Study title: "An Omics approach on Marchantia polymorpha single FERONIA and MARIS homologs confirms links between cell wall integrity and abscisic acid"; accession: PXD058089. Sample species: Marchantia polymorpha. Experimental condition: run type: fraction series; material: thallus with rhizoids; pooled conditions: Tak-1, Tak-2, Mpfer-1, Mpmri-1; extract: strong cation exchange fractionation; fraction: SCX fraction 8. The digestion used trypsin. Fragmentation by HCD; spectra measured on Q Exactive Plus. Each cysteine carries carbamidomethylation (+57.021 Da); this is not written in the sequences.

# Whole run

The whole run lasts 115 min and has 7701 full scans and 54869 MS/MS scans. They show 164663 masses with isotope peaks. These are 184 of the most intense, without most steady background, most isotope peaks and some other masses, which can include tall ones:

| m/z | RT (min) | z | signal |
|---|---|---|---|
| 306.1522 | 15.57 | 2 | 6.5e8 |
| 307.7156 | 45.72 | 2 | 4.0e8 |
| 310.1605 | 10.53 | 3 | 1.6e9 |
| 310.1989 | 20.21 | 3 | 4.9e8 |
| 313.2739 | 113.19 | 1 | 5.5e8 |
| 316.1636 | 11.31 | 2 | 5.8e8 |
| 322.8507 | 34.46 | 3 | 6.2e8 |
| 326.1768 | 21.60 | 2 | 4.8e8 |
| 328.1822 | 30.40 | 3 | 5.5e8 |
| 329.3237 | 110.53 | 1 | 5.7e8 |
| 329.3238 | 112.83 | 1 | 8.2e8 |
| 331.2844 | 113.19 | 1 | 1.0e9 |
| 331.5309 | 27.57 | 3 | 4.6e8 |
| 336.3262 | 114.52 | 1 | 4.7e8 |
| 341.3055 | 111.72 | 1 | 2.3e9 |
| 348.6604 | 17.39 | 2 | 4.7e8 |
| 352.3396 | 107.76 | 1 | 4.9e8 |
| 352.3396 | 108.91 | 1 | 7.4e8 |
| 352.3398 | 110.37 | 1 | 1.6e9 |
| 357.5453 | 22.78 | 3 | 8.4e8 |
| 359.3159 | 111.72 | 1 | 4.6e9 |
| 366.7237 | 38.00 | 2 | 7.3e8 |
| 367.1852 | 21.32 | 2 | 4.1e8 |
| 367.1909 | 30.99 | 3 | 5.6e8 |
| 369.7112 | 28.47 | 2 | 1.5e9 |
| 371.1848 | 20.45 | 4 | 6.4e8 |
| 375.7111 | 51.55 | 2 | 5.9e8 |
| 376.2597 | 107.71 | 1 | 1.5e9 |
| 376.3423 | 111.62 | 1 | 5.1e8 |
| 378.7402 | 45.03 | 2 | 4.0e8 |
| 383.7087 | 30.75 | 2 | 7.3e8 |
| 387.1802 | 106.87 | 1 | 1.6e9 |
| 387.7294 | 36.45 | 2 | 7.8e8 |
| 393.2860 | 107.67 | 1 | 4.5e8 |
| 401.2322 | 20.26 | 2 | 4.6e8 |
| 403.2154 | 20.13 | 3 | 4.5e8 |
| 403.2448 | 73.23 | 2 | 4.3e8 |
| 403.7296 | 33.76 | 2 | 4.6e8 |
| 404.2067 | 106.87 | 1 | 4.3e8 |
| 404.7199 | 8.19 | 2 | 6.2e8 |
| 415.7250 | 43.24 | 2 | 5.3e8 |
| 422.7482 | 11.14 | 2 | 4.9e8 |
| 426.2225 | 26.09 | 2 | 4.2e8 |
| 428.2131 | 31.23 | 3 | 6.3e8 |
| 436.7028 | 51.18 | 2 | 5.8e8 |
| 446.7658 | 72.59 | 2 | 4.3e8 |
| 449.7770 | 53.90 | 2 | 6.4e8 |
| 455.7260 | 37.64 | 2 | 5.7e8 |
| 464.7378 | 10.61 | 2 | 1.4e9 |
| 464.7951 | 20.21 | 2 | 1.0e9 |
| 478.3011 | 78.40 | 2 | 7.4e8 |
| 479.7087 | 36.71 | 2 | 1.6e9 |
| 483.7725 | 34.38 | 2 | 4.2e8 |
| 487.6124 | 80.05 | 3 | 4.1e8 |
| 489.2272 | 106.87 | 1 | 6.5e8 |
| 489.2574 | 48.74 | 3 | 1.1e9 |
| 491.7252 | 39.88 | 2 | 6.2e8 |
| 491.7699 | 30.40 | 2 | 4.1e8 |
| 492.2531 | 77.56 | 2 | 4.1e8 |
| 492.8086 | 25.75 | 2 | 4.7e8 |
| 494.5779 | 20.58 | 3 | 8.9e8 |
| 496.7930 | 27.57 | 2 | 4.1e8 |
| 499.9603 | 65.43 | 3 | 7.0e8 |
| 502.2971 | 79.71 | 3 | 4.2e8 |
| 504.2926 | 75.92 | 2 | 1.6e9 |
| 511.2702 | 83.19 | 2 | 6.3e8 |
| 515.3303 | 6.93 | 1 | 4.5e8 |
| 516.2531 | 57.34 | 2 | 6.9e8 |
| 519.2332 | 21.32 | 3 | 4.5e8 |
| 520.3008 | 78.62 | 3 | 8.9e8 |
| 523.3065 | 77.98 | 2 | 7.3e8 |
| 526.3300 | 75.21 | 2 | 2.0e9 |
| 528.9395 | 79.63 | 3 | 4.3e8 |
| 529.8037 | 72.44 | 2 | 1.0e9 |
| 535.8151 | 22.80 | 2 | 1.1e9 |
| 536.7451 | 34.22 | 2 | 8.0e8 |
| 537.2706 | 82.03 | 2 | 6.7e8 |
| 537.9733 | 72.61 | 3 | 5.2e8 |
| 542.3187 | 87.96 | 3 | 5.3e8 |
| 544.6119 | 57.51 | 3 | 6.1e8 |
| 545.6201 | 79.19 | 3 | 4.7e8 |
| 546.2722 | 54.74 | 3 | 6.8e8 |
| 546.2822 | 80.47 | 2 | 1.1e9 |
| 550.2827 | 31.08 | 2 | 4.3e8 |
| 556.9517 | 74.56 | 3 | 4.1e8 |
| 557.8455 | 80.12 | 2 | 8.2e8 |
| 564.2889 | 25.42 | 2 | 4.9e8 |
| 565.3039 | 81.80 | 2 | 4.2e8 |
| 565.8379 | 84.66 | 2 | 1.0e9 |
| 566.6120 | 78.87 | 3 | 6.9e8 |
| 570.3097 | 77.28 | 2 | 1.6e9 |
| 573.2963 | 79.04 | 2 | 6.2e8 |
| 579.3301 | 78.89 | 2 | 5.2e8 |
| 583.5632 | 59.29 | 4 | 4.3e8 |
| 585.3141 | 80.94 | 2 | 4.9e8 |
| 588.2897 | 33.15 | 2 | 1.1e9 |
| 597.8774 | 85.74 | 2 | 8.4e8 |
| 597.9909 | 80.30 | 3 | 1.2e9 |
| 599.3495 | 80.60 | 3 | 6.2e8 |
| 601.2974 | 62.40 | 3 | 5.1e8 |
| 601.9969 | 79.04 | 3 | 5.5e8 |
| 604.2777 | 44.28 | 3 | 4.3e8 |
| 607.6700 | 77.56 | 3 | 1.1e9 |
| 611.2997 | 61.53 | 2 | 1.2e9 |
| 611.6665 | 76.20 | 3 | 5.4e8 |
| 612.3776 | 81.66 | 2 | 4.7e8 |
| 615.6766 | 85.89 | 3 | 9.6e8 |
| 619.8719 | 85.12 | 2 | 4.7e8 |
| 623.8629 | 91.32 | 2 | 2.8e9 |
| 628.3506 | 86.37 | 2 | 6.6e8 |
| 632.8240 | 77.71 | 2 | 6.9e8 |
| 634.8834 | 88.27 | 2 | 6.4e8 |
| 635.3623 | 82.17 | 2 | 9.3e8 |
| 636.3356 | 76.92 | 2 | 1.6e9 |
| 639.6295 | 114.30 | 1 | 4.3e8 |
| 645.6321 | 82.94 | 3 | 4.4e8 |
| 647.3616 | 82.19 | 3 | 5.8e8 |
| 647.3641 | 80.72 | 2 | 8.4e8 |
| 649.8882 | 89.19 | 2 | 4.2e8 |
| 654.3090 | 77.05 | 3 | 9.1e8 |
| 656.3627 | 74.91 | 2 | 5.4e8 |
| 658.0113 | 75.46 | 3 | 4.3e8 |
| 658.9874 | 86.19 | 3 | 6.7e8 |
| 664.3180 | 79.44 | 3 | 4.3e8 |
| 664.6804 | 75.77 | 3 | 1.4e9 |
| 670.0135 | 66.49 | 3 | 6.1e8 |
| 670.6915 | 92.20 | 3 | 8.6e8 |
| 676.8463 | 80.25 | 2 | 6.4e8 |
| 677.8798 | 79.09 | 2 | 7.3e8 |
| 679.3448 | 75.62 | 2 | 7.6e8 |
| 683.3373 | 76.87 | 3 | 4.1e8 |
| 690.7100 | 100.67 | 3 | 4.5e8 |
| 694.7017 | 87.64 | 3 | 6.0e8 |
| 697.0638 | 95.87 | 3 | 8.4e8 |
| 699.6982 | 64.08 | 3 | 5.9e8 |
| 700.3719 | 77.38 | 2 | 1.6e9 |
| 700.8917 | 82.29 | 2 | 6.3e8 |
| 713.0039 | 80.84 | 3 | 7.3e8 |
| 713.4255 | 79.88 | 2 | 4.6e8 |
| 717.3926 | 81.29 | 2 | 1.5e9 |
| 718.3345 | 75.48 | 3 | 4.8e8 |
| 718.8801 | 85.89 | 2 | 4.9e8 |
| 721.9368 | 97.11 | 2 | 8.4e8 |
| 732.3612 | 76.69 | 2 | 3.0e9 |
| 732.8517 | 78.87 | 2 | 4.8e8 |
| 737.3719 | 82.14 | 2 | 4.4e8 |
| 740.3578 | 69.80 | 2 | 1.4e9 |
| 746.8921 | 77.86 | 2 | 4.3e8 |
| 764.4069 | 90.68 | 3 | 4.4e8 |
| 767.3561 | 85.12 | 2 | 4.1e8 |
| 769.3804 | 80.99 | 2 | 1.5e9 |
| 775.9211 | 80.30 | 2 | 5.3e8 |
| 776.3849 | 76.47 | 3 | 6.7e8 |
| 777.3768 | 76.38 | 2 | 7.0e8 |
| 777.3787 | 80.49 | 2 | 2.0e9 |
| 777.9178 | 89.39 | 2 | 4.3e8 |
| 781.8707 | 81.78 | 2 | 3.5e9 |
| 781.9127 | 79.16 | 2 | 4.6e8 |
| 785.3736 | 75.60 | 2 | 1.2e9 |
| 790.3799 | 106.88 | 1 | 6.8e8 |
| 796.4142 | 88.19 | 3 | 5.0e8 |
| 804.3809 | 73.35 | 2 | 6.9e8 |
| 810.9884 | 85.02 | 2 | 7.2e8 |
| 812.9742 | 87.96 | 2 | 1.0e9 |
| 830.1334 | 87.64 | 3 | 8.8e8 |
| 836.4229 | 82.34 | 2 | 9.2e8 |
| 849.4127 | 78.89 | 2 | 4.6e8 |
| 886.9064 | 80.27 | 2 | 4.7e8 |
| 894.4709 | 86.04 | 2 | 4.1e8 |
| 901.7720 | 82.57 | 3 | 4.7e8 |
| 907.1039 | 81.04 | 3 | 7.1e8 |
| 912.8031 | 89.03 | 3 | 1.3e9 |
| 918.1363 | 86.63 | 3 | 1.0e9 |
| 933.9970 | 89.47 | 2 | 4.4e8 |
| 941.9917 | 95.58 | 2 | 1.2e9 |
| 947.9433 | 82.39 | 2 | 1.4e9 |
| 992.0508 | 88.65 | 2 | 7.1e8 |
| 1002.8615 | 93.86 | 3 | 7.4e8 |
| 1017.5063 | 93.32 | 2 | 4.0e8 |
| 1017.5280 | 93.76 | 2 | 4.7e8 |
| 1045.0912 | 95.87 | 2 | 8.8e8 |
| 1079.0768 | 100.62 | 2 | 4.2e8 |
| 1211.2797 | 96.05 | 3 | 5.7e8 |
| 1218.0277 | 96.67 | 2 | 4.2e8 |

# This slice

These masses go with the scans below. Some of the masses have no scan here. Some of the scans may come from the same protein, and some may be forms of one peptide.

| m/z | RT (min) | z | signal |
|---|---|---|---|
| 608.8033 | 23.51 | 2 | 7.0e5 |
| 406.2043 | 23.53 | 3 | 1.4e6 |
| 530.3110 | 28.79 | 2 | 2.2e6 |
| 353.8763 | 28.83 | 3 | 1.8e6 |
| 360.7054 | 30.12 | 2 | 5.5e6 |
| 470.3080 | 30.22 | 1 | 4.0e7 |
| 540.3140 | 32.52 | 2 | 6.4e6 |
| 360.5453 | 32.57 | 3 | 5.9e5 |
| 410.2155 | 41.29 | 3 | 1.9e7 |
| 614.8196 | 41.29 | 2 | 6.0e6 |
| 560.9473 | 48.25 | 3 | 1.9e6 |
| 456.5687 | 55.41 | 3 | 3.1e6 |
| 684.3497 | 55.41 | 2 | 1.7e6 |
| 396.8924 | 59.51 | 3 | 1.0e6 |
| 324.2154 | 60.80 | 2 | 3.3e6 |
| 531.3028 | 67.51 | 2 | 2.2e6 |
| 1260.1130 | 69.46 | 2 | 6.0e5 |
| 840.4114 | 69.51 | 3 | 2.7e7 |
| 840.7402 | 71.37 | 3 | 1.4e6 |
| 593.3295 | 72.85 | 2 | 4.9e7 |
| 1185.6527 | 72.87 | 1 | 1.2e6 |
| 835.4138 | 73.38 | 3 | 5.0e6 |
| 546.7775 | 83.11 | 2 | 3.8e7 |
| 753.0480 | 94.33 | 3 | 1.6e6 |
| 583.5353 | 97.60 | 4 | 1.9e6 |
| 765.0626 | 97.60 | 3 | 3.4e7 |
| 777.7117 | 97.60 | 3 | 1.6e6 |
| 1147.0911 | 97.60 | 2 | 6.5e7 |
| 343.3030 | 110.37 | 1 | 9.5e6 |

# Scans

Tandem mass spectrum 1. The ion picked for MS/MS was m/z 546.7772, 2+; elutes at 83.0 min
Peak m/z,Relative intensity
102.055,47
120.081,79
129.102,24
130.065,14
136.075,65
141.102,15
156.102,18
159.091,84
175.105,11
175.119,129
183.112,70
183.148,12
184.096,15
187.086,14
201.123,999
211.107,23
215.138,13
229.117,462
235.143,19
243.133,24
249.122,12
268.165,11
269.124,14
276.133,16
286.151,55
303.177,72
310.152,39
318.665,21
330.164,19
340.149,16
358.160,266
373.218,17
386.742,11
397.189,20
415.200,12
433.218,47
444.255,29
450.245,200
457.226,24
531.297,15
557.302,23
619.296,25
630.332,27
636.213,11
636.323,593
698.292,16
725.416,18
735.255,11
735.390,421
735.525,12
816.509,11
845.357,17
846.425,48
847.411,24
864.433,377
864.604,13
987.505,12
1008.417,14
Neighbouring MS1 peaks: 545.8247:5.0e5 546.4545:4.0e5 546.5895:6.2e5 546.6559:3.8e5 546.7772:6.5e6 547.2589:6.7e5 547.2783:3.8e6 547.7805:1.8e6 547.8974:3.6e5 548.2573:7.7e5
Annotated peaks:
175.12	y1 +R
303.18	y2 +Q
450.25	y3 +F
636.32	y4 +W
318.67	y4++
735.39	y5 +V
864.43	y6 +E
229.12	b2 +DL
358.16	b3 +E
457.23	b4 +V
286.15	y2-NH3
433.22	y3-NH3
619.30	y4-NH3
310.15	y4-NH3++
846.43	y6-H2O
847.41	y6-NH3
211.11	b2-H2O
340.15	b3-H2O
201.12	a2
330.16	a3
215.14	int(LE-CO)
243.13	int(LE)
276.13	int(FQ)
102.06	imm(E)
120.08	imm(F)
159.09	imm(W)
Possible sequences:
* DLEVWFQR 0.99
Protein: ATP phosphoribosyltransferase (Mp_4g08610, A0AAF6B7T6)

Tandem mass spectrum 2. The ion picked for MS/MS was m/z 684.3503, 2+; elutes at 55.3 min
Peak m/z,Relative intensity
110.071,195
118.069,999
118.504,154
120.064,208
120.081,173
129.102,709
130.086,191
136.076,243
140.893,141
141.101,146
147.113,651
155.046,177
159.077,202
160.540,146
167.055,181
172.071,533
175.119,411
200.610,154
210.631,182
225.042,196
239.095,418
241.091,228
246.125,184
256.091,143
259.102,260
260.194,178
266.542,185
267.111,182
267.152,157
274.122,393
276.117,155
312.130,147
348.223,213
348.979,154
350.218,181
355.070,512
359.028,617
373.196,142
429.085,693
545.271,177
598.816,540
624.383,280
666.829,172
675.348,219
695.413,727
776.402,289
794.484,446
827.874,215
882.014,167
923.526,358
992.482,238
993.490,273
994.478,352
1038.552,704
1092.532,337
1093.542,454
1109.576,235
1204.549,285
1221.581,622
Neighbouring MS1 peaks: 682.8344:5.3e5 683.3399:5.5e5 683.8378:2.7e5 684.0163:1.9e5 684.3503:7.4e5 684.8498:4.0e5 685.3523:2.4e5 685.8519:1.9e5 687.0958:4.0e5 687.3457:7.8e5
Annotated peaks:
147.11	y1 +K
260.19	y2 +L
624.38	y5 +HNL
695.41	y6 +A
794.48	y7 +V
923.53	y8 +E
1038.55	y9 +D
1109.58	y10 +A
598.82	y11++ +S
172.07	b2 +GN
259.10	b3 +S
1221.58	b12
129.10	y1-H2O
130.09	y1-NH3
155.05	b2-NH3
241.09	b3-H2O
312.13	b4-H2O
1204.55	b12-NH3
675.35	precursor-H2O++
110.07	imm(H)
Possible sequences:
* GNSADEVAHNLLK 0.99
Protein: ATP phosphoribosyltransferase (Mp_4g08610, A0AAF6B7T6)

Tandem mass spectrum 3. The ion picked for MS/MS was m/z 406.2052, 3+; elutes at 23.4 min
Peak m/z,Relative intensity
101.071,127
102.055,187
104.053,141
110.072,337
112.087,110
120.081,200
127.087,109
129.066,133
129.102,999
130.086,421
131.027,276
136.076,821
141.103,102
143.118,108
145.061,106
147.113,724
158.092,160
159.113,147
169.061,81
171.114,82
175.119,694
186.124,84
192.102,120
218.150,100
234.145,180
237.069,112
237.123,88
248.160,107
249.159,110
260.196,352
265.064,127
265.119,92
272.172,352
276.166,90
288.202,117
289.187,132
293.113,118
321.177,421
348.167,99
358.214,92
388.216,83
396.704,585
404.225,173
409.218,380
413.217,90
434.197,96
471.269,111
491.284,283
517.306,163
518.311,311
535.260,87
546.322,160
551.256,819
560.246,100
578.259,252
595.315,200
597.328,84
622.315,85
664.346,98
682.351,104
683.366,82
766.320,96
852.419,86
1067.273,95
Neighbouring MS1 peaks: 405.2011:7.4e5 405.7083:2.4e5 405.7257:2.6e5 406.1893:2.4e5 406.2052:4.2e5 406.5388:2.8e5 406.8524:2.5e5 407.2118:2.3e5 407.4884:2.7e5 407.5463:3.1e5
Annotated peaks:
147.11	y1 +K
234.15	y2 +S
321.18	y3 +S
491.28	y5 +GI
622.32	y6 +M
852.42	y8 +TE
129.10	y1-H2O
130.09	y1-NH3
348.17	b3-NH3
578.26	b5-NH3
766.32	b7-NH3
101.07	a1
102.06	imm(E)
104.05	imm(M)
110.07	imm(H)
Possible sequences:
* QVHTEMGISSK 0.95
Protein: a variant or close relative of Histone H2B (AXG93_93s1290, A0A176WS94)

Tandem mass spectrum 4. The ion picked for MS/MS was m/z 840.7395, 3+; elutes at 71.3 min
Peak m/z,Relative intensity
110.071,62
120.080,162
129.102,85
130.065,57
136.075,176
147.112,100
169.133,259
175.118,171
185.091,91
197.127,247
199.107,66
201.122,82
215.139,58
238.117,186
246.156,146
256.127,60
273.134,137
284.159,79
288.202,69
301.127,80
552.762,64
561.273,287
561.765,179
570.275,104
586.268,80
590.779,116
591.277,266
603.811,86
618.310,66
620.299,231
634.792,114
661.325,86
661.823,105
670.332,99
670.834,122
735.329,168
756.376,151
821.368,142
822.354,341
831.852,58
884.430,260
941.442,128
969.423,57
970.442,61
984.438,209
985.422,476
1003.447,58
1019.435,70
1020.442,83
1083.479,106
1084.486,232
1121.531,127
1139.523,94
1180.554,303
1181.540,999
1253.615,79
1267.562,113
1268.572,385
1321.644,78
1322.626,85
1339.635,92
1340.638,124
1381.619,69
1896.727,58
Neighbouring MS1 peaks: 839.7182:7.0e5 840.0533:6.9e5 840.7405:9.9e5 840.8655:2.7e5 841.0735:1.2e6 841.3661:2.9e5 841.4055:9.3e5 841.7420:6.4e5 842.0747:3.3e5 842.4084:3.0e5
Annotated peaks:
175.12	y1 +R
246.16	y2 +A
620.30	y6
735.33	y7 +N[Deamidated]
822.35	y8 +S
985.42	y9 +Y
1084.49	y10 +V
1181.54	y11 +P
591.28	y11++
1268.57	y12 +S
634.79	y12++
586.27	b5
756.38	b7 +GL
884.43	b8 +Q
941.44	b9 +G
570.28	b11++ +PT
670.33	b13++ +IS
185.09	b2-CH4SO
1121.53	b11-H2O
561.27	b11-H2O++
561.77	b11-NH3++
618.31	b12-NH3++
1321.64	b13-H2O
1322.63	b13-NH3
661.33	b13-H2O++
661.82	b13-NH3++
169.13	int(PV-CO)
197.13	int(PV)
199.11	int(PT)
201.12	int(SL)
215.14	int(TI)
238.12	int(GPT-H2O)
256.13	int(GPT)
284.16	int(SPV)
110.07	imm(H)
136.08	imm(Y)
670.83	b13++ iso1
Possible sequences:
* M[Oxidation]TSLHGLQGPTISPVYSN[Deamidated]STGEAR 0.80
* MTSLH[Oxidation]GLQGPTISPVYSN[Deamidated]STGEAR 0.20
Protein: ATP phosphoribosyltransferase (Mp_4g08610, A0AAF6B7T6)

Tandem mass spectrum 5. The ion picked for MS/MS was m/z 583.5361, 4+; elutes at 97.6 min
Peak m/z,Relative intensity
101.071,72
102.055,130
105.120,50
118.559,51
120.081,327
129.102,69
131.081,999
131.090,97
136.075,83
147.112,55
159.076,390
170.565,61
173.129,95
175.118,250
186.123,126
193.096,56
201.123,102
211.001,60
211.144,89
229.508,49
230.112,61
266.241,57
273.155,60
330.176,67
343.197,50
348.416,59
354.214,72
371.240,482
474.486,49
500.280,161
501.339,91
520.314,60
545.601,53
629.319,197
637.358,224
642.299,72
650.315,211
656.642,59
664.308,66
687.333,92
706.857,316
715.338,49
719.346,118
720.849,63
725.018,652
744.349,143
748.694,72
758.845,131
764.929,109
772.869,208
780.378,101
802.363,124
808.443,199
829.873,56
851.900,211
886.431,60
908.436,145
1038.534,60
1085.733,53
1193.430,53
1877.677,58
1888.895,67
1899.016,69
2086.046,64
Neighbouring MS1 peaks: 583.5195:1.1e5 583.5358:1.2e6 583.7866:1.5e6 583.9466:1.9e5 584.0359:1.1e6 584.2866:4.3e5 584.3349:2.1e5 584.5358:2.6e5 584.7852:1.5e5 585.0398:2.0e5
Annotated peaks:
175.12	y1 +R
371.24	y3 +PV
186.12	y3++
500.28	y4 +E
758.85	y12++
802.36	y13++ +S
851.90	y14++ +V
908.44	y15++ +L
159.08	b2 +SA
629.32	b8
354.21	y3-NH3
131.08	a2
211.14	int(PL)
102.06	imm(E)
120.08	imm(F)
136.08	imm(Y)
Possible sequences:
* SAGGSGVLVSPLTYIFDEEPVR with a calcium ion in place of two protons (+37.947 Da) (unlocalised) 0.40
Protein: ATP phosphoribosyltransferase (Mp_4g08610, A0AAF6B7T6), if the peptide is right

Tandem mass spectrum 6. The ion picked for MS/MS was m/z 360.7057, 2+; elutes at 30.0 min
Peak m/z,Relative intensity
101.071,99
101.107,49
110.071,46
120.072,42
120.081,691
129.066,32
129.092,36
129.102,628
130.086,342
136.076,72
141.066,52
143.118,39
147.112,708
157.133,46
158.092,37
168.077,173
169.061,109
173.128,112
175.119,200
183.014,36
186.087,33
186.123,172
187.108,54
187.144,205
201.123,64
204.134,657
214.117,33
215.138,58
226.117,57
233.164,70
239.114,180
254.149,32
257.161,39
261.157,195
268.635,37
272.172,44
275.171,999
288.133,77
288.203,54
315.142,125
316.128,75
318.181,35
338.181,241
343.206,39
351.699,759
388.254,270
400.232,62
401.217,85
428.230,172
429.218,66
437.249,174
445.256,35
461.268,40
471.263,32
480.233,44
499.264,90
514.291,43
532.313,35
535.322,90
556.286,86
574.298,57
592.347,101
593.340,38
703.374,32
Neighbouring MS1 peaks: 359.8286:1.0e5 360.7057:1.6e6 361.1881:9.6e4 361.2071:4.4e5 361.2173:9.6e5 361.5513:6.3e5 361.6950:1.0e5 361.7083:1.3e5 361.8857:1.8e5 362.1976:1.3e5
Annotated peaks:
147.11	y1 +K
204.13	y2 +G
275.17	y3 +A
388.25	y4 +L
535.32	y5 +F
592.35	y6 +G
186.09	b2 +QG
574.30	b6
129.10	y1-H2O
130.09	y1-NH3
186.12	y2-H2O
187.11	y2-NH3
257.16	y3-H2O
168.08	b2-H2O
169.06	b2-NH3
315.14	b3-H2O
316.13	b3-NH3
428.23	b4-H2O
499.26	b5-H2O
556.29	b6-H2O
101.07	a1
158.09	a2
351.70	precursor-H2O++
129.07	int(AG)
233.16	int(FL-CO)
261.16	int(FL)
318.18	int(GFL)
101.11	imm(K)
120.08	imm(F)
Possible sequences:
* QGFLAGK 0.99
Protein: FAD/NAD(P)-binding domain-containing protein (AXG93_3833s1250, A0A176VN79)

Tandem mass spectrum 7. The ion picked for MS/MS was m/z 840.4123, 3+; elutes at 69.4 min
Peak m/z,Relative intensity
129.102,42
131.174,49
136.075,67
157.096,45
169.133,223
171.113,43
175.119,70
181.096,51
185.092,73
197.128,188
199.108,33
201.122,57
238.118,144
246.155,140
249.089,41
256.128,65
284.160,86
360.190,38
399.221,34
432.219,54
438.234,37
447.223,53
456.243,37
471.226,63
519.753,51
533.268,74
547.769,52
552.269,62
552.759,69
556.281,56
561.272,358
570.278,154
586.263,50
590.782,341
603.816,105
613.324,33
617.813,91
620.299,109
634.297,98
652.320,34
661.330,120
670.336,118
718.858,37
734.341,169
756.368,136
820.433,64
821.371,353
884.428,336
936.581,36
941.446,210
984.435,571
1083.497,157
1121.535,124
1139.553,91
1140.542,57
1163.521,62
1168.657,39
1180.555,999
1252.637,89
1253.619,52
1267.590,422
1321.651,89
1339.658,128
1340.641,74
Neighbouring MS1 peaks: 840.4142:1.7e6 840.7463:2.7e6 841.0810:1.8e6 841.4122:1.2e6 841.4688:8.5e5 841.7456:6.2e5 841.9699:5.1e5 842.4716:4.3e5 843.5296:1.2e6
Annotated peaks:
175.12	y1 +R
246.16	y2 +A
432.22	y4 +GE
533.27	y5 +T
620.30	y6 +S
734.34	y7 +N
821.37	y8 +S
984.44	y9 +Y
1083.50	y10 +V
1180.56	y11 +P
590.78	y11++
1267.59	y12 +S
634.30	y12++
249.09	b2 +M[Oxidation]T
586.26	b5 +SLH
756.37	b7 +GL
884.43	b8 +Q
941.45	b9 +G
471.23	b9++
519.75	b10++ +P
1139.55	b11 +T
570.28	b11++
1252.64	b12 +I
1339.66	b13 +S
670.34	b13++
718.86	b14++ +P
1163.52	y11-NH3
185.09	b2-CH4SO
820.43	b8-CH4SO
1121.54	b11-H2O
561.27	b11-H2O++
617.81	b12-H2O++
1321.65	b13-H2O
661.33	b13-H2O++
169.13	int(PV-CO)
171.11	int(GL)
181.10	int(PT-H2O)
197.13	int(PV)
199.11	int(PT)
201.12	int(SL)
238.12	int(GPT-H2O)
256.13	int(GPT)
284.16	int(SPV)
360.19	int(PVY)
399.22	int(PTIS)
447.22	int(SPVY)
136.08	imm(Y)
Possible sequences:
* M[Oxidation]TSLHGLQGPTISPVYSNSTGEAR 0.99
Protein: ATP phosphoribosyltransferase (Mp_4g08610, A0AAF6B7T6)

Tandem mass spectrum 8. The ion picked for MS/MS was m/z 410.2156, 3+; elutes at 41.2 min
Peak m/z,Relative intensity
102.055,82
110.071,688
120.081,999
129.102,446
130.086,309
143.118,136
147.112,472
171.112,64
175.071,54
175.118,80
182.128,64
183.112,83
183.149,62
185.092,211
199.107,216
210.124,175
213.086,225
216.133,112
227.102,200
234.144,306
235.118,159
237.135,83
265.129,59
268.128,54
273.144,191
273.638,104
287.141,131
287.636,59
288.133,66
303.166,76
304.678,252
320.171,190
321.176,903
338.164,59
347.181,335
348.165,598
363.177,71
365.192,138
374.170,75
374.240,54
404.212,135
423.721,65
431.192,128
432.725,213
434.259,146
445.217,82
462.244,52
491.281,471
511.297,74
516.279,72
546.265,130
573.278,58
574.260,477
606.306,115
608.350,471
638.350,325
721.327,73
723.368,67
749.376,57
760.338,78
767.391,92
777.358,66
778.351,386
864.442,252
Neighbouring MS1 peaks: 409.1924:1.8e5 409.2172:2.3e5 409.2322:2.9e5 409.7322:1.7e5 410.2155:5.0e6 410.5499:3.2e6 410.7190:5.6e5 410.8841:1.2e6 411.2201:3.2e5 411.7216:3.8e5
Annotated peaks:
147.11	y1 +K
234.14	y2 +S
321.18	y3 +S
434.26	y4 +I
491.28	y5 +G
638.35	y6 +F
767.39	y7 +E
864.44	y8 +P
432.73	y8++
365.19	b3 +QVH
462.24	b4 +P
129.10	y1-H2O
130.09	y1-NH3
216.13	y2-H2O
303.17	y3-H2O
749.38	y7-H2O
423.72	y8-H2O++
210.12	b2-H2O
347.18	b3-H2O
348.17	b3-NH3
445.22	b4-NH3
573.28	b5-H2O
574.26	b5-NH3
287.14	b5-H2O++
287.64	b5-NH3++
721.33	b6-NH3
777.36	b7-H2O
778.35	b7-NH3
404.21	precursor-H2O+++
143.12	int(GI-CO)
171.11	int(GI)
175.07	int(SS)
199.11	int(PE-CO)
227.10	int(PE)
235.12	int(HP)
237.14	int(VH)
374.17	int(PEF)
431.19	int(PEFG)
102.06	imm(E)
110.07	imm(H)
120.08	imm(F)
Possible sequences:
* QVHPEFGISSK 0.99
Protein: Histone H2B (AXG93_93s1290, A0A176WS94)

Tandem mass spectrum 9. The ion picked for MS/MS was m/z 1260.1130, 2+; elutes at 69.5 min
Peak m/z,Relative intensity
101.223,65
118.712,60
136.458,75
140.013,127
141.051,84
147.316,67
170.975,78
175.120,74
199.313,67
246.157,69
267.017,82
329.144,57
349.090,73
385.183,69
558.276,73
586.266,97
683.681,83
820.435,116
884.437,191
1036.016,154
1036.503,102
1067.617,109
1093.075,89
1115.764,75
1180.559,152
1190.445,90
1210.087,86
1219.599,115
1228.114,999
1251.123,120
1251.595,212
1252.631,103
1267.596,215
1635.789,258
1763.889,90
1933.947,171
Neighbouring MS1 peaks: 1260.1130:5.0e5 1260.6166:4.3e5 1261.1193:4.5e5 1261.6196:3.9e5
Same neutral mass as scan 7, in a different charge state and at about the same time. Recurring here: that scan's b5, b8, b12, y1, y2, y11 and y12.
Annotated peaks:
175.12	y1 +R
246.16	y2 +A
1180.56	y11
1267.60	y12 +S
1635.79	y16
1763.89	y17 +Q
1933.95	y19 +GL
1036.02	y20++ +H
586.27	b5
884.44	b8 +GLQ
1252.63	b12
820.44	b8-CH4SO
558.28	a5
1228.11	precursor-CH4SO++
1251.12	precursor-H2O++
1251.60	precursor-NH3++
Possible sequences:
* M[Oxidation]TSLHGLQGPTISPVYSNSTGEAR 0.90
Protein: ATP phosphoribosyltransferase (Mp_4g08610, A0AAF6B7T6)

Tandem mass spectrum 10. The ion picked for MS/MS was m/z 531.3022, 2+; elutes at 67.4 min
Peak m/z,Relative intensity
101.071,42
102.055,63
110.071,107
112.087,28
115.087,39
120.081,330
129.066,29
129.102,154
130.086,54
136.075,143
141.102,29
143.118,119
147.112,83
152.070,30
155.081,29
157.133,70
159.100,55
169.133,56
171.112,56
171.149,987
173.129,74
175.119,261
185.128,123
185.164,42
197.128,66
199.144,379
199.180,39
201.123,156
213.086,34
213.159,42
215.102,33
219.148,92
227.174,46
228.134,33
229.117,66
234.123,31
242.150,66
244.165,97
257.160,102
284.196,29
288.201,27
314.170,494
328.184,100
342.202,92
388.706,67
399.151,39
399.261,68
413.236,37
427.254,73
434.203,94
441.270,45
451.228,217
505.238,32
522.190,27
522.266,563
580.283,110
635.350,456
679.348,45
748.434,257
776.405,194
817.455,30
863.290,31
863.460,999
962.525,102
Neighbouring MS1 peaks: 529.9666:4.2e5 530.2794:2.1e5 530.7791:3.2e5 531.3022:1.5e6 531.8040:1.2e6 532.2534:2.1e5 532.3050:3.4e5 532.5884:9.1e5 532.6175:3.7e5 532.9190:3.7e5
Annotated peaks:
175.12	y1 +R
635.35	y5
748.43	y6 +L
863.46	y7 +D
962.53	y8 +V
199.14	b2 +VV
314.17	b3 +D
427.25	b4 +L
171.15	a2
399.26	a4
185.16	int(LV-CO)
201.12	int(DL-CO)
213.16	int(LV)
215.10	int(VD)
229.12	int(DL)
328.18	int(VDL)
112.09	imm(R-NH3)
120.08	imm(F)
Possible sequences:
* VVDLVVDFR 0.95
Protein: Uncharacterized protein (AXG93_2121s1150, A0A176WDJ5)

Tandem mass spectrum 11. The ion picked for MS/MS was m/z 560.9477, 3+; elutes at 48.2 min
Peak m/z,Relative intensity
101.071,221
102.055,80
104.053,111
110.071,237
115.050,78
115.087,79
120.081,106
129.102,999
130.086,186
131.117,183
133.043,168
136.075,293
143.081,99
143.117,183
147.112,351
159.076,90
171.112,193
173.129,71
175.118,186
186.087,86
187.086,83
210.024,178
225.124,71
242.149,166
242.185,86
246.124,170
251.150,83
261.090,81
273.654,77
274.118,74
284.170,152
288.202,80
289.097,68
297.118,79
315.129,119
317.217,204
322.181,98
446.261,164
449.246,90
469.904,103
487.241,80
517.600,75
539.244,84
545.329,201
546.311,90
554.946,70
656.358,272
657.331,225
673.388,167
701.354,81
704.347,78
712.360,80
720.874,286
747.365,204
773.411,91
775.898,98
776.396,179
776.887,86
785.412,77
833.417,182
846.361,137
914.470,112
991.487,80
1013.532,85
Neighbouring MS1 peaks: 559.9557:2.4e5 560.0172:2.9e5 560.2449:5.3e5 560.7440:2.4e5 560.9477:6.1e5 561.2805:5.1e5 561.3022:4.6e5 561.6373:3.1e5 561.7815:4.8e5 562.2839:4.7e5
Annotated peaks:
147.11	y1 +K
317.22	y3 +GL
446.26	y4 +E
545.33	y5 +V
673.39	y6 +Q
833.42	y7 +C
991.49	y9 +GT
242.19	b2 +LK
747.37	b7
129.10	y1-H2O
130.09	y1-NH3
656.36	y6-NH3
487.24	y9-H2O++
554.95	precursor-H2O+++
101.07	imm(Q)
102.06	imm(E)
104.05	imm(M)
133.04	imm(C(cam))
Possible sequences:
* LKMESTGTCQVEGLK 0.99
Protein: FAD/NAD(P)-binding domain-containing protein (AXG93_3833s1250, A0A176VN79)

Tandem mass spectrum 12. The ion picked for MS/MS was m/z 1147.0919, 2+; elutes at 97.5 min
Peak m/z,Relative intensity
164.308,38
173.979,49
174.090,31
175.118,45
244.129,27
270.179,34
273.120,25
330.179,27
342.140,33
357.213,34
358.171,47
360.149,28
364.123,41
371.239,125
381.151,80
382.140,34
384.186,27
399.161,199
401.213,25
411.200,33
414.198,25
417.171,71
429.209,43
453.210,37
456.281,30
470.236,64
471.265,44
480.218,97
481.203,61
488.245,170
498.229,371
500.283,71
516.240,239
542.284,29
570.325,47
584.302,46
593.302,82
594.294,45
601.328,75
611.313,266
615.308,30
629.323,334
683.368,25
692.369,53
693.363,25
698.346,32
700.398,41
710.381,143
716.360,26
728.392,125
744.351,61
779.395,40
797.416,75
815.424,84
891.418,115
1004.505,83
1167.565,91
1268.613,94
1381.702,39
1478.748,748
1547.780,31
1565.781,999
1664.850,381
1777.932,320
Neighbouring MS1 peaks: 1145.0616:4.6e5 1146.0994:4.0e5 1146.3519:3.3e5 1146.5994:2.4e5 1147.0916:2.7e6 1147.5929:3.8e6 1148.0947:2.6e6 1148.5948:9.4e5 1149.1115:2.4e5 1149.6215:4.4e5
Annotated peaks:
175.12	y1 +R
371.24	y3 +PV
500.28	y4 +E
744.35	y6 +DE
891.42	y7 +F
1004.51	y8 +I
1167.57	y9 +Y
1268.61	y10 +T
1381.70	y11 +L
1478.75	y12 +P
1565.78	y13 +S
1777.93	y15 +LV
273.12	b4
360.15	b5 +S
417.17	b6 +G
516.24	b7 +V
629.32	b8 +L
728.39	b9 +V
815.42	b10 +S
1664.85	b17
1547.78	y13-H2O
342.14	b5-H2O
399.16	b6-H2O
498.23	b7-H2O
611.31	b8-H2O
710.38	b9-H2O
797.42	b10-H2O
488.25	a7
601.33	a8
700.40	a9
244.13	int(SGV)
270.18	int(GVL)
357.21	int(SGVL)
Possible sequences:
* SAGGSGVLVSPLTYIFDEEPVR 0.99
Protein: ATP phosphoribosyltransferase (Mp_4g08610, A0AAF6B7T6)

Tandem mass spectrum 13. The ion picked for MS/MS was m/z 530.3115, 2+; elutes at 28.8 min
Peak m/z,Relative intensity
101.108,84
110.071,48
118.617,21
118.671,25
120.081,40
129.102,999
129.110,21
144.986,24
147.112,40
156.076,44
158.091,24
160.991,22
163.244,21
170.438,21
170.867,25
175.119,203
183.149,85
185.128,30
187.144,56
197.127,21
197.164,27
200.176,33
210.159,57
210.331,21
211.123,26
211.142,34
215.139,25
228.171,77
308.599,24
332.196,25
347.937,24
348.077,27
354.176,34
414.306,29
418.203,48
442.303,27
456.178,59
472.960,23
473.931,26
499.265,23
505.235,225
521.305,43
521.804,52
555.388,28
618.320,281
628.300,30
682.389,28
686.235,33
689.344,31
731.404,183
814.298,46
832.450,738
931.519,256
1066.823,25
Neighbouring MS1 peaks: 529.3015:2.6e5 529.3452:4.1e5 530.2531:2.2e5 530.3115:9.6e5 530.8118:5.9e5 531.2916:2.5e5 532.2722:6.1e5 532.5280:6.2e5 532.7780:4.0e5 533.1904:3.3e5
Annotated peaks:
175.12	y1 +R
418.20	y4 +GAD
505.24	y5 +S
618.32	y6 +I
731.40	y7 +I
832.45	y8 +T
931.52	y9 +V
228.17	b2 +KV
442.30	b4 +TI
555.39	b5 +I
158.09	y1-NH3
210.16	b2-H2O
211.14	b2-NH3
101.11	a1
200.18	a2
414.31	a4
521.31	precursor-H2O++
187.14	int(TI-CO)
197.13	int(TI-H2O)
215.14	int(TI)
521.80	precursor-H2O++ iso1
Possible sequences:
* KVTIISGADR 0.99
Protein: FAD/NAD(P)-binding domain-containing protein (AXG93_3833s1250, A0A176VN79)

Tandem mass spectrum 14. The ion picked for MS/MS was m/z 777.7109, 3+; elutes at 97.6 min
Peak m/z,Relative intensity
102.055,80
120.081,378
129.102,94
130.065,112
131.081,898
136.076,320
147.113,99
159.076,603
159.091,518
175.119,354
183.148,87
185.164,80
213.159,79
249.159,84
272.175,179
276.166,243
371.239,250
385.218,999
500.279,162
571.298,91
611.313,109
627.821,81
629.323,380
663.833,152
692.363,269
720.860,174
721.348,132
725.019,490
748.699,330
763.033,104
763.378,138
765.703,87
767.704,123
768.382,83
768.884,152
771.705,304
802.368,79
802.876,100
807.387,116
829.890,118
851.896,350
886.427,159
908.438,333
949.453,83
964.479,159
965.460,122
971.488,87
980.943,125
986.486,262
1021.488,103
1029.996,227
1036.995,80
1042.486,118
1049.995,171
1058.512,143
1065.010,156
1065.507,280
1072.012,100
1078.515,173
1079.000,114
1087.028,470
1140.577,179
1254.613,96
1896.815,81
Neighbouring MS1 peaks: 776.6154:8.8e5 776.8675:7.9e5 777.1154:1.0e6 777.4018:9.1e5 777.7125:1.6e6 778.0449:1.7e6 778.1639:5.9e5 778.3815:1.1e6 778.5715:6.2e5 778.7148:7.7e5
Annotated peaks:
175.12	y1 +R
371.24	y3 +PV
500.28	y4 +E
802.37	y13++
851.90	y14++ +V
908.44	y15++ +L
986.49	y17++ +GV
1030.00	y18++ +S
1058.51	y19++ +G
1087.03	y20++ +G
725.02	y20+++
748.70	y21+++ +A
159.08	b2 +SA
629.32	b8
949.45	y16-NH3++
1021.49	y18-NH3++
1050.00	y19-NH3++
1078.52	y20-NH3++
611.31	b8-H2O
131.08	a2
771.71	precursor-H2O+++
185.16	int(VL-CO)
213.16	int(VL)
102.06	imm(E)
120.08	imm(F)
136.08	imm(Y)
802.88	y13++ iso1
Possible sequences:
* SAGGSGVLVSPLTYIFDEEPVR and a calcium ion in place of two protons (+37.947 Da), position not fixed by the fragments 0.40
Protein: ATP phosphoribosyltransferase (Mp_4g08610, A0AAF6B7T6), if the peptide is right

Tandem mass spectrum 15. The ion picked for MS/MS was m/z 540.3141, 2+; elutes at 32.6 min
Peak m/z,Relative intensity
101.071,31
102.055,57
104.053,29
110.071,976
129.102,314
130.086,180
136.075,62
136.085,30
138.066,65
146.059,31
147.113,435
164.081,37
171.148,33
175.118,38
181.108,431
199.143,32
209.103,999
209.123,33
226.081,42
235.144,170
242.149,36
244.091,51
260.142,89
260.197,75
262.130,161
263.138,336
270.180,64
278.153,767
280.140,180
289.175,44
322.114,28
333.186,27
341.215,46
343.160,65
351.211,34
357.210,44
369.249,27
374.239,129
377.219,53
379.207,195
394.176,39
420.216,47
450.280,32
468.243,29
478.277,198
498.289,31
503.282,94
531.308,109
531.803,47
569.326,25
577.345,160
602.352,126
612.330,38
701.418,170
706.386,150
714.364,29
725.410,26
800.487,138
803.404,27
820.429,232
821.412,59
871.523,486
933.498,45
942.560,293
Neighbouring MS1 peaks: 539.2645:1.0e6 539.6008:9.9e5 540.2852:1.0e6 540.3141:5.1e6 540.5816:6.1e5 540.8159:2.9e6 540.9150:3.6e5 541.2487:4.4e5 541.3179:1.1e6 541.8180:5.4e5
Annotated peaks:
147.11	y1 +K
260.20	y2 +I
374.24	y3 +N
503.28	y4 +E
602.35	y5 +V
701.42	y6 +V
351.21	y6++
800.49	y7 +V
871.52	y8 +A
942.56	y9 +A
209.10	b2 +HA
280.14	b3 +A
379.21	b4 +V
478.28	b5 +V
577.35	b6 +V
289.18	b6++
706.39	b7 +E
820.43	b8 +N
129.10	y1-H2O
130.09	y1-NH3
357.21	y3-NH3
262.13	b3-H2O
803.40	b8-NH3
181.11	a2
450.28	a5
531.31	precursor-H2O++
531.80	precursor-NH3++
171.15	int(VV-CO)
199.14	int(VV)
226.08	int(EN-H2O)
242.15	int(AAV)
244.09	int(EN)
270.18	int(AVV)
341.22	int(AAVV)
343.16	int(VEN)
369.25	int(AVVV)
102.06	imm(E)
110.07	imm(H)
Possible sequences:
* HAAVVVENIK 0.99
Protein: FAD/NAD(P)-binding domain-containing protein (AXG93_3833s1250, A0A176VN79)

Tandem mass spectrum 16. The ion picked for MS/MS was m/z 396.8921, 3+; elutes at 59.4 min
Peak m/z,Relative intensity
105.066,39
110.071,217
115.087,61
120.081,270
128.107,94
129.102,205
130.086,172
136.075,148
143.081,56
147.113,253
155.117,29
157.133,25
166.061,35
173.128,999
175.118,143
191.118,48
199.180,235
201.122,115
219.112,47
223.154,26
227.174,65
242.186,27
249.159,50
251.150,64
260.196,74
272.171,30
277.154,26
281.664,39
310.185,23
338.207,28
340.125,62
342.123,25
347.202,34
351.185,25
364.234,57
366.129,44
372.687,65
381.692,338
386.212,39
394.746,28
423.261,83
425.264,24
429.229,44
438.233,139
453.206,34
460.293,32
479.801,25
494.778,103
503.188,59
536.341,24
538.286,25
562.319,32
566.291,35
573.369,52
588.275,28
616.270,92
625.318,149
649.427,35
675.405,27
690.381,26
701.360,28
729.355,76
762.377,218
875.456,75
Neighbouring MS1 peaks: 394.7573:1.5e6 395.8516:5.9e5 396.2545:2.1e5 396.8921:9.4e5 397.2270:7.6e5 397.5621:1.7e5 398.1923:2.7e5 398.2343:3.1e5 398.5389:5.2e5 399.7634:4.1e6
Annotated peaks:
147.11	y1 +K
260.20	y2 +L
423.26	y3 +Y
538.29	y4 +D
625.32	y5 +S
762.38	y6 +H
381.69	y6++
875.46	y7 +L
438.23	y7++
494.78	y8++ +I
201.12	b2 +SI
129.10	y1-H2O
130.09	y1-NH3
242.19	y2-H2O
372.69	y6-H2O++
429.23	y7-H2O++
173.13	a2
199.18	int(II-CO)
223.15	int(LH-CO)
227.17	int(II)
249.16	int(YL-CO)
251.15	int(LH)
277.15	int(YL)
340.13	int(HSD)
364.23	int(ILH)
366.13	int(SDY)
453.21	int(LHSD)
503.19	int(HSDY)
110.07	imm(H)
136.08	imm(Y)
Possible sequences:
* SIILHSDYLK 0.99
Protein: FAD/NAD(P)-binding domain-containing protein (AXG93_3833s1250, A0A176VN79)

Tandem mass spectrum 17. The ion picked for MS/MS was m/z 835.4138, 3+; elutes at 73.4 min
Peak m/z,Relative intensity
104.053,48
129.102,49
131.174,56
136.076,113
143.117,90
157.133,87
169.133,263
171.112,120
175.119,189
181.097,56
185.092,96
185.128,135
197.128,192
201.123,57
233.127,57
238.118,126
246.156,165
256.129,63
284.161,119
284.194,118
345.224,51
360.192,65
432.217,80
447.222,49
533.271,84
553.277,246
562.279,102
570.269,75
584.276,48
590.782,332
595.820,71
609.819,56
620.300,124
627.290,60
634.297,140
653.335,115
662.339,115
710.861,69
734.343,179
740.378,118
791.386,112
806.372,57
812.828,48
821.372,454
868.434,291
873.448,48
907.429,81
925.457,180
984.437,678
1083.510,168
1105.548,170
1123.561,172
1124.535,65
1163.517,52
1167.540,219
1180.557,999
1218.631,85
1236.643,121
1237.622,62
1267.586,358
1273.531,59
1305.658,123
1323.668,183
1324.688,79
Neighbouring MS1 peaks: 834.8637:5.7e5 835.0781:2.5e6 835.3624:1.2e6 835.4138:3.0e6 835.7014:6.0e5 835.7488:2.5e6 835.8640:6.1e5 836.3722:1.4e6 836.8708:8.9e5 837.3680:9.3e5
Annotated peaks:
175.12	y1 +R
246.16	y2 +A
432.22	y4 +GE
533.27	y5 +T
620.30	y6 +S
734.34	y7 +N
821.37	y8 +S
984.44	y9 +Y
1083.51	y10 +V
1180.56	y11 +P
590.78	y11++
1267.59	y12 +S
634.30	y12++
570.27	b5
627.29	b6 +G
740.38	b7 +L
868.43	b8 +Q
925.46	b9 +G
1123.56	b11 +PT
562.28	b11++
1236.64	b12 +I
1323.67	b13 +S
662.34	b13++
710.86	b14++ +P
1163.52	y11-NH3
1105.55	b11-H2O
553.28	b11-H2O++
1218.63	b12-H2O
609.82	b12-H2O++
1305.66	b13-H2O
653.34	b13-H2O++
143.12	int(GL-CO)
169.13	int(PV-CO)
171.11	int(GL)
185.09	int(SP)
197.13	int(PV)
201.12	int(SL)
238.12	int(GPT-H2O)
256.13	int(GPT)
284.16	int(SPV)
360.19	int(PVY)
447.22	int(SPVY)
104.05	imm(M)
136.08	imm(Y)
Possible sequences:
* MTSLHGLQGPTISPVYSNSTGEAR picked at isotope +1 0.99
Protein: ATP phosphoribosyltransferase (Mp_4g08610, A0AAF6B7T6)

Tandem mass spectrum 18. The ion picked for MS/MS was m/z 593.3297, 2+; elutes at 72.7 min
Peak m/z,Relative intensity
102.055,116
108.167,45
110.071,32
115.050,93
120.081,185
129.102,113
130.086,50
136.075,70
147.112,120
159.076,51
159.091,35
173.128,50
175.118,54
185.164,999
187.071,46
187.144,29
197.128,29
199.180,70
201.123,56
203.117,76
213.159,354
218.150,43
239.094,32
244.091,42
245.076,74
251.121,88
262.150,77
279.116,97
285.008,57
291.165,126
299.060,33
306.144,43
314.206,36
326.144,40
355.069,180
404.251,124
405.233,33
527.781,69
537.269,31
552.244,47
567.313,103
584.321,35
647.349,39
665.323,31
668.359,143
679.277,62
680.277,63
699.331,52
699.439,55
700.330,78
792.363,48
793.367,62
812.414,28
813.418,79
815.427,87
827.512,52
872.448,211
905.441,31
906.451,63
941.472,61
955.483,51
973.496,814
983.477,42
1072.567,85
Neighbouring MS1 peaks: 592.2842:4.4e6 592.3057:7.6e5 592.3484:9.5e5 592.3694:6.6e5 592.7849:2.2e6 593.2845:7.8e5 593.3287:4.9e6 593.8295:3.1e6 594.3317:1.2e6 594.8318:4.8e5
Annotated peaks:
147.11	y1 +K
291.17	y3 +GS
404.25	y4 +L
567.31	y5 +Y
668.36	y6 +T
815.43	y7 +F
872.45	y8 +G
973.50	y9 +T
1072.57	y10 +V
213.16	b2 +IV
314.21	b3 +T
129.10	y1-H2O
130.09	y1-NH3
955.48	y9-H2O
527.78	y10-H2O++
185.16	a2
584.32	precursor-H2O++
159.08	int(TG)
173.13	int(VT-CO)
201.12	int(VT)
306.14	int(TGF)
120.08	imm(F)
136.08	imm(Y)
Possible sequences:
* IVTGFTYLGSK 0.99
Protein: ATP phosphoribosyltransferase (Mp_4g08610, A0AAF6B7T6)

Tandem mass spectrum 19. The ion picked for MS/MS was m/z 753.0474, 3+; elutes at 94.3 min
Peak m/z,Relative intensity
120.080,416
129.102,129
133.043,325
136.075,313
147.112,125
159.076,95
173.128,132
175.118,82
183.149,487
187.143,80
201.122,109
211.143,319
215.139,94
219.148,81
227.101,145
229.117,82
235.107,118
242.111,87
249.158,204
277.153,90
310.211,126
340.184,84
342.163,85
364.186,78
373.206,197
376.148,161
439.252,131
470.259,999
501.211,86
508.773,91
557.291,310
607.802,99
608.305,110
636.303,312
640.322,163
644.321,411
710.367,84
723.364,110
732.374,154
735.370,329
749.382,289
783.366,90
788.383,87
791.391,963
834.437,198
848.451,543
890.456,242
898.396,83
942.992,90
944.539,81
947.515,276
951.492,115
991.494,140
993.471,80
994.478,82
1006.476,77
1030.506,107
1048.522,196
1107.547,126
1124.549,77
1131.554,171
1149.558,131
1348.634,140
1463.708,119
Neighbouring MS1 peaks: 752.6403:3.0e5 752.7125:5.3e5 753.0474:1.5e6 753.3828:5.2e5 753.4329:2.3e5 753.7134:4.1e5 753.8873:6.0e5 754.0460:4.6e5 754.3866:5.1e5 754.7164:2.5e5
Annotated peaks:
147.11	y1 +K
373.21	y3 +PE
470.26	y4 +P
557.29	y5 +S
644.32	y6 +S
791.39	y7 +F
890.46	y8 +V
991.49	y9 +T
1048.52	y10 +G
211.14	b2 +LP
636.30	b5 +YDF
749.38	b6 +L
848.45	b7 +V
947.52	b8 +V
1107.55	b9 +C
129.10	y1-H2O
1030.51	y10-H2O
1131.55	y11-H2O
183.15	a2
608.31	a5
159.08	int(TG)
173.13	int(TV-CO)
201.12	int(TV)
227.10	int(PE)
235.11	int(FS)
376.15	int(PYD)
735.37	int(PYDFLV)
120.08	imm(F)
133.04	imm(C(cam))
136.08	imm(Y)
Possible sequences:
* LPYDFLVVCTGTVFSSPPEK picked at isotope +1 0.99
Protein: FAD/NAD(P)-binding domain-containing protein (AXG93_3833s1250, A0A176VN79)

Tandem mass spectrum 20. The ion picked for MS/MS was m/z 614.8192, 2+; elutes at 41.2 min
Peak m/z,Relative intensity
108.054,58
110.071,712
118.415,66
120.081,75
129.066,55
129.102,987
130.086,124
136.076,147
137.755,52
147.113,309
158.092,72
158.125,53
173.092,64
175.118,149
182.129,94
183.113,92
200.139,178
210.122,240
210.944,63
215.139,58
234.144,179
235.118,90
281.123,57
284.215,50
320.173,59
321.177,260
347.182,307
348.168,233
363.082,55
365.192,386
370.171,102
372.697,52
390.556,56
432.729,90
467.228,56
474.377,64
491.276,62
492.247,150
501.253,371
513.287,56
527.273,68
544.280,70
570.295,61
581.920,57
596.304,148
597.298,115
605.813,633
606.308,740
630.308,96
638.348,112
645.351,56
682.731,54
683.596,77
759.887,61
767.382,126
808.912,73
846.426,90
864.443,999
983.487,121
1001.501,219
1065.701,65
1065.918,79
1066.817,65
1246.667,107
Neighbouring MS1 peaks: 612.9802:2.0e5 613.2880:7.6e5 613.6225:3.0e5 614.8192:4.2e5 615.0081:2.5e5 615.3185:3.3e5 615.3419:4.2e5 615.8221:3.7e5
Same neutral mass as scan 8, at another charge and at about the same time. The peaks in common include scan 8's y1, y2, y3, y5, y6, y7, y8 and y8++.
Annotated peaks:
147.11	y1 +K
234.14	y2 +S
321.18	y3 +S
491.28	y5 +GI
638.35	y6 +F
767.38	y7 +E
864.44	y8 +P
432.73	y8++
1001.50	y9 +H
501.25	y9++
365.19	b3 +QVH
129.10	y1-H2O
130.09	y1-NH3
846.43	y8-H2O
983.49	y9-H2O
492.25	y9-H2O++
210.12	b2-H2O
347.18	b3-H2O
348.17	b3-NH3
200.14	a2
605.81	precursor-H2O++
606.31	precursor-NH3++
235.12	int(HP)
110.07	imm(H)
120.08	imm(F)
Possible sequences:
* QVHPEFGISSK 0.99
Protein: Histone H2B (AXG93_93s1290, A0A176WS94)

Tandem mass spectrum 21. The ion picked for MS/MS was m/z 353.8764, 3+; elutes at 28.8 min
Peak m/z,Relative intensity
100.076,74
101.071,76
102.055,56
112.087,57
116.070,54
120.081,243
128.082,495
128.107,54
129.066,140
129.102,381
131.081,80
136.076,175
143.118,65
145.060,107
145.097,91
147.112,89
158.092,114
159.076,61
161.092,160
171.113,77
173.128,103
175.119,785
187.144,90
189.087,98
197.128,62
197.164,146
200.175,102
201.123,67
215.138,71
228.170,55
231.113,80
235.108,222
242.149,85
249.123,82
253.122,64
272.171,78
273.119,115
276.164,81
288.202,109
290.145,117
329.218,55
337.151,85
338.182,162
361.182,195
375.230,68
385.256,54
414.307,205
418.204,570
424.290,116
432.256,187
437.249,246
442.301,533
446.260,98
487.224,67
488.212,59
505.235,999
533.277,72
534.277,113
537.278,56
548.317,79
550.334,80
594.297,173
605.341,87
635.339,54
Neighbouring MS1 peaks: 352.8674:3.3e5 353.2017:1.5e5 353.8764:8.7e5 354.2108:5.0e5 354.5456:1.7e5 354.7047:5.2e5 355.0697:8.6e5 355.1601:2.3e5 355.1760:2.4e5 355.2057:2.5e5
The same neutral mass as scan 13, at another charge and at about the same time. Recurring here: scan 13's b2, b4, y1, y4 and y5.
Annotated peaks:
175.12	y1 +R
290.15	y2 +D
361.18	y3 +A
418.20	y4 +G
505.24	y5 +S
253.12	y5++
228.17	b2 +KV
329.22	b3 +T
442.30	b4 +I
158.09	y1-NH3
273.12	y2-NH3
487.22	y5-H2O
488.21	y5-NH3
424.29	b4-H2O
200.18	a2
414.31	a4
101.07	int(GA-CO)
129.07	int(GA)
145.06	int(SG)
173.13	int(VT-CO)
187.14	int(TI-CO)
197.13	int(TI-H2O)
201.12	int(VT)
215.14	int(TI)
112.09	imm(R-NH3)
Possible sequences:
* KVTIISGADR 0.99
Protein: FAD/NAD(P)-binding domain-containing protein (AXG93_3833s1250, A0A176VN79)

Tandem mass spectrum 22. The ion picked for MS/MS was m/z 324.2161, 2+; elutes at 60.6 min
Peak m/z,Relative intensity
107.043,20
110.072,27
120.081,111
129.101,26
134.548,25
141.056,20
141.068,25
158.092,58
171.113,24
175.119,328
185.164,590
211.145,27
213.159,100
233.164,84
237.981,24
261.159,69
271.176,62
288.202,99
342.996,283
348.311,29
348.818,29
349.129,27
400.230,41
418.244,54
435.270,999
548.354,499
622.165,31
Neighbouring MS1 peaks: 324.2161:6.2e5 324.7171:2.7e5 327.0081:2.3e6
Annotated peaks: none made
Possible sequences: unidentified

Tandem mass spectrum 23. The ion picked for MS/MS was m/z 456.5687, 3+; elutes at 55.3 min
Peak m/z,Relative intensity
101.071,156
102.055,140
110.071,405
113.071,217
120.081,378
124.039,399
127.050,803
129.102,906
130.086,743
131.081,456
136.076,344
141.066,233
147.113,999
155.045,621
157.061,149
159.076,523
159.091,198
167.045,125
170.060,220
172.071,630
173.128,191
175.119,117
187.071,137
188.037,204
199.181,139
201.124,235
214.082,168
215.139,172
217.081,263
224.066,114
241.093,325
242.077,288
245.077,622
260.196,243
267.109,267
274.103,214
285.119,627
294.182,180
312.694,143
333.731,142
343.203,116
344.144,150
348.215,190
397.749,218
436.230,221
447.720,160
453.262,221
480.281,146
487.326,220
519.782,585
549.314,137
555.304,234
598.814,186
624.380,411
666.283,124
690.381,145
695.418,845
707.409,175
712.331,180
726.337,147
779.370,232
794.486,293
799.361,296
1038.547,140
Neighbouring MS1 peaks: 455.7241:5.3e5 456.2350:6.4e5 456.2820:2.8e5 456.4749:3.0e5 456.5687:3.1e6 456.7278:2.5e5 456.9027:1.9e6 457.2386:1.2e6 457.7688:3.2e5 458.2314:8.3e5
The same neutral mass as scan 2, at another charge and at about the same time. Shared peaks include scan 2's b2, y1, y2, y5, y6, y7, y9 and y11++.
Annotated peaks:
147.11	y1 +K
260.20	y2 +L
487.33	y4 +NL
624.38	y5 +H
312.69	y5++
695.42	y6 +A
348.22	y6++
794.49	y7 +V
397.75	y7++
1038.55	y9 +DE
519.78	y9++
555.30	y10++ +A
598.81	y11++ +S
172.07	b2 +GN
129.10	y1-H2O
130.09	y1-NH3
453.26	y8-H2O++
155.05	b2-NH3
241.09	b3-H2O
242.08	b3-NH3
131.08	int(SA-CO)
141.07	int(SA-H2O)
159.08	int(SA)
187.07	int(AD)
217.08	int(DE-CO)
245.08	int(DE)
274.10	int(SAD)
344.14	int(DEV)
436.23	int(AHNL)
102.06	imm(E)
110.07	imm(H)
Possible sequences:
* GNSADEVAHNLLK 0.99
Protein: ATP phosphoribosyltransferase (Mp_4g08610, A0AAF6B7T6)

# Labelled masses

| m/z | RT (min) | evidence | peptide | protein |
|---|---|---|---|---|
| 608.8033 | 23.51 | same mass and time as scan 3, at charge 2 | QVHTEMGISSK | a variant or close relative of Histone H2B (A0A176WS94) |
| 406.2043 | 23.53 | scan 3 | QVHTEMGISSK | a variant or close relative of Histone H2B (A0A176WS94) |
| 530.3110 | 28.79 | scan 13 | KVTIISGADR | FAD/NAD(P)-binding domain-containing protein (A0A176VN79) |
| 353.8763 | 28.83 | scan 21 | KVTIISGADR | FAD/NAD(P)-binding domain-containing protein (A0A176VN79) |
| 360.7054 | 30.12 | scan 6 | QGFLAGK | FAD/NAD(P)-binding domain-containing protein (A0A176VN79) |
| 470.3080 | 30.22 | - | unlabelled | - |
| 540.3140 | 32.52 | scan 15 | HAAVVVENIK | FAD/NAD(P)-binding domain-containing protein (A0A176VN79) |
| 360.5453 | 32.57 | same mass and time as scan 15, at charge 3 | HAAVVVENIK | FAD/NAD(P)-binding domain-containing protein (A0A176VN79) |
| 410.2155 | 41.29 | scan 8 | QVHPEFGISSK | Histone H2B (A0A176WS94) |
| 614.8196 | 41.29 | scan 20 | QVHPEFGISSK | Histone H2B (A0A176WS94) |
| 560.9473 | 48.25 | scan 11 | LKMESTGTCQVEGLK | FAD/NAD(P)-binding domain-containing protein (A0A176VN79) |
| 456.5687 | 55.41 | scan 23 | GNSADEVAHNLLK | ATP phosphoribosyltransferase (A0AAF6B7T6) |
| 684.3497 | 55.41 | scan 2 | GNSADEVAHNLLK | ATP phosphoribosyltransferase (A0AAF6B7T6) |
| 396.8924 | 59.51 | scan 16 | SIILHSDYLK | FAD/NAD(P)-binding domain-containing protein (A0A176VN79) |
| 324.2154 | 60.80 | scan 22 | unlabelled | - |
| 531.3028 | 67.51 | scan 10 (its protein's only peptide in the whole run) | VVDLVVDFR | Uncharacterized protein (A0A176WDJ5) (rests on one peptide) |
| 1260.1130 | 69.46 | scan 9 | M[Oxidation]TSLHGLQGPTISPVYSNSTGEAR | ATP phosphoribosyltransferase (A0AAF6B7T6) |
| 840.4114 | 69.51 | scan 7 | M[Oxidation]TSLHGLQGPTISPVYSNSTGEAR | ATP phosphoribosyltransferase (A0AAF6B7T6) |
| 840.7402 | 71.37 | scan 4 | M[Oxidation]TSLHGLQGPTISPVYSN[Deamidated]STGEAR (site uncertain) | ATP phosphoribosyltransferase (A0AAF6B7T6) |
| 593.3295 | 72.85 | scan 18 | IVTGFTYLGSK | ATP phosphoribosyltransferase (A0AAF6B7T6) |
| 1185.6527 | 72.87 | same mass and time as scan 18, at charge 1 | IVTGFTYLGSK | ATP phosphoribosyltransferase (A0AAF6B7T6) |
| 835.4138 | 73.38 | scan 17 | MTSLHGLQGPTISPVYSNSTGEAR picked at isotope +1 | ATP phosphoribosyltransferase (A0AAF6B7T6) |
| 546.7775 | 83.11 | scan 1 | DLEVWFQR | ATP phosphoribosyltransferase (A0AAF6B7T6) |
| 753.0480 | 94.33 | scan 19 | LPYDFLVVCTGTVFSSPPEK picked at isotope +1 | FAD/NAD(P)-binding domain-containing protein (A0A176VN79) |
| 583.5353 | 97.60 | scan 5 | SAGGSGVLVSPLTYIFDEEPVR + a calcium ion in place of two protons (+37.947 Da) (site open) (only a guess) | ATP phosphoribosyltransferase (A0AAF6B7T6), if the peptide is right |
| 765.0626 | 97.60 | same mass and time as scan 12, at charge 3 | SAGGSGVLVSPLTYIFDEEPVR | ATP phosphoribosyltransferase (A0AAF6B7T6) |
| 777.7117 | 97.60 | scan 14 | SAGGSGVLVSPLTYIFDEEPVR plus a calcium ion in place of two protons (+37.947 Da), site not determined (only a guess) | ATP phosphoribosyltransferase (A0AAF6B7T6), if the peptide is right |
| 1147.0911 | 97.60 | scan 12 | SAGGSGVLVSPLTYIFDEEPVR | ATP phosphoribosyltransferase (A0AAF6B7T6) |
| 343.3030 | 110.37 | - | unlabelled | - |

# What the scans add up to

- Scans 1, 2, 4, 7, 9, 12, 17, 18 and 23: 5 peptides of ATP phosphoribosyltransferase (Mp_4g08610, A0AAF6B7T6). These scans cover residues 122-129, 209-219, 322-358 and 382-403 of its 413 residues. Scans 5 and 14 may belong here too.
- Scans 3, 8 and 20: 2 peptides of Histone H2B (AXG93_93s1290, A0A176WS94) or of its close relatives.
- Scans 6, 11, 13, 15, 16, 19 and 21: 6 peptides of FAD/NAD(P)-binding domain-containing protein (AXG93_3833s1250, A0A176VN79). These scans cover residues 58-67, 92-111, 158-167, 250-264 and 280-296 of its 362 residues.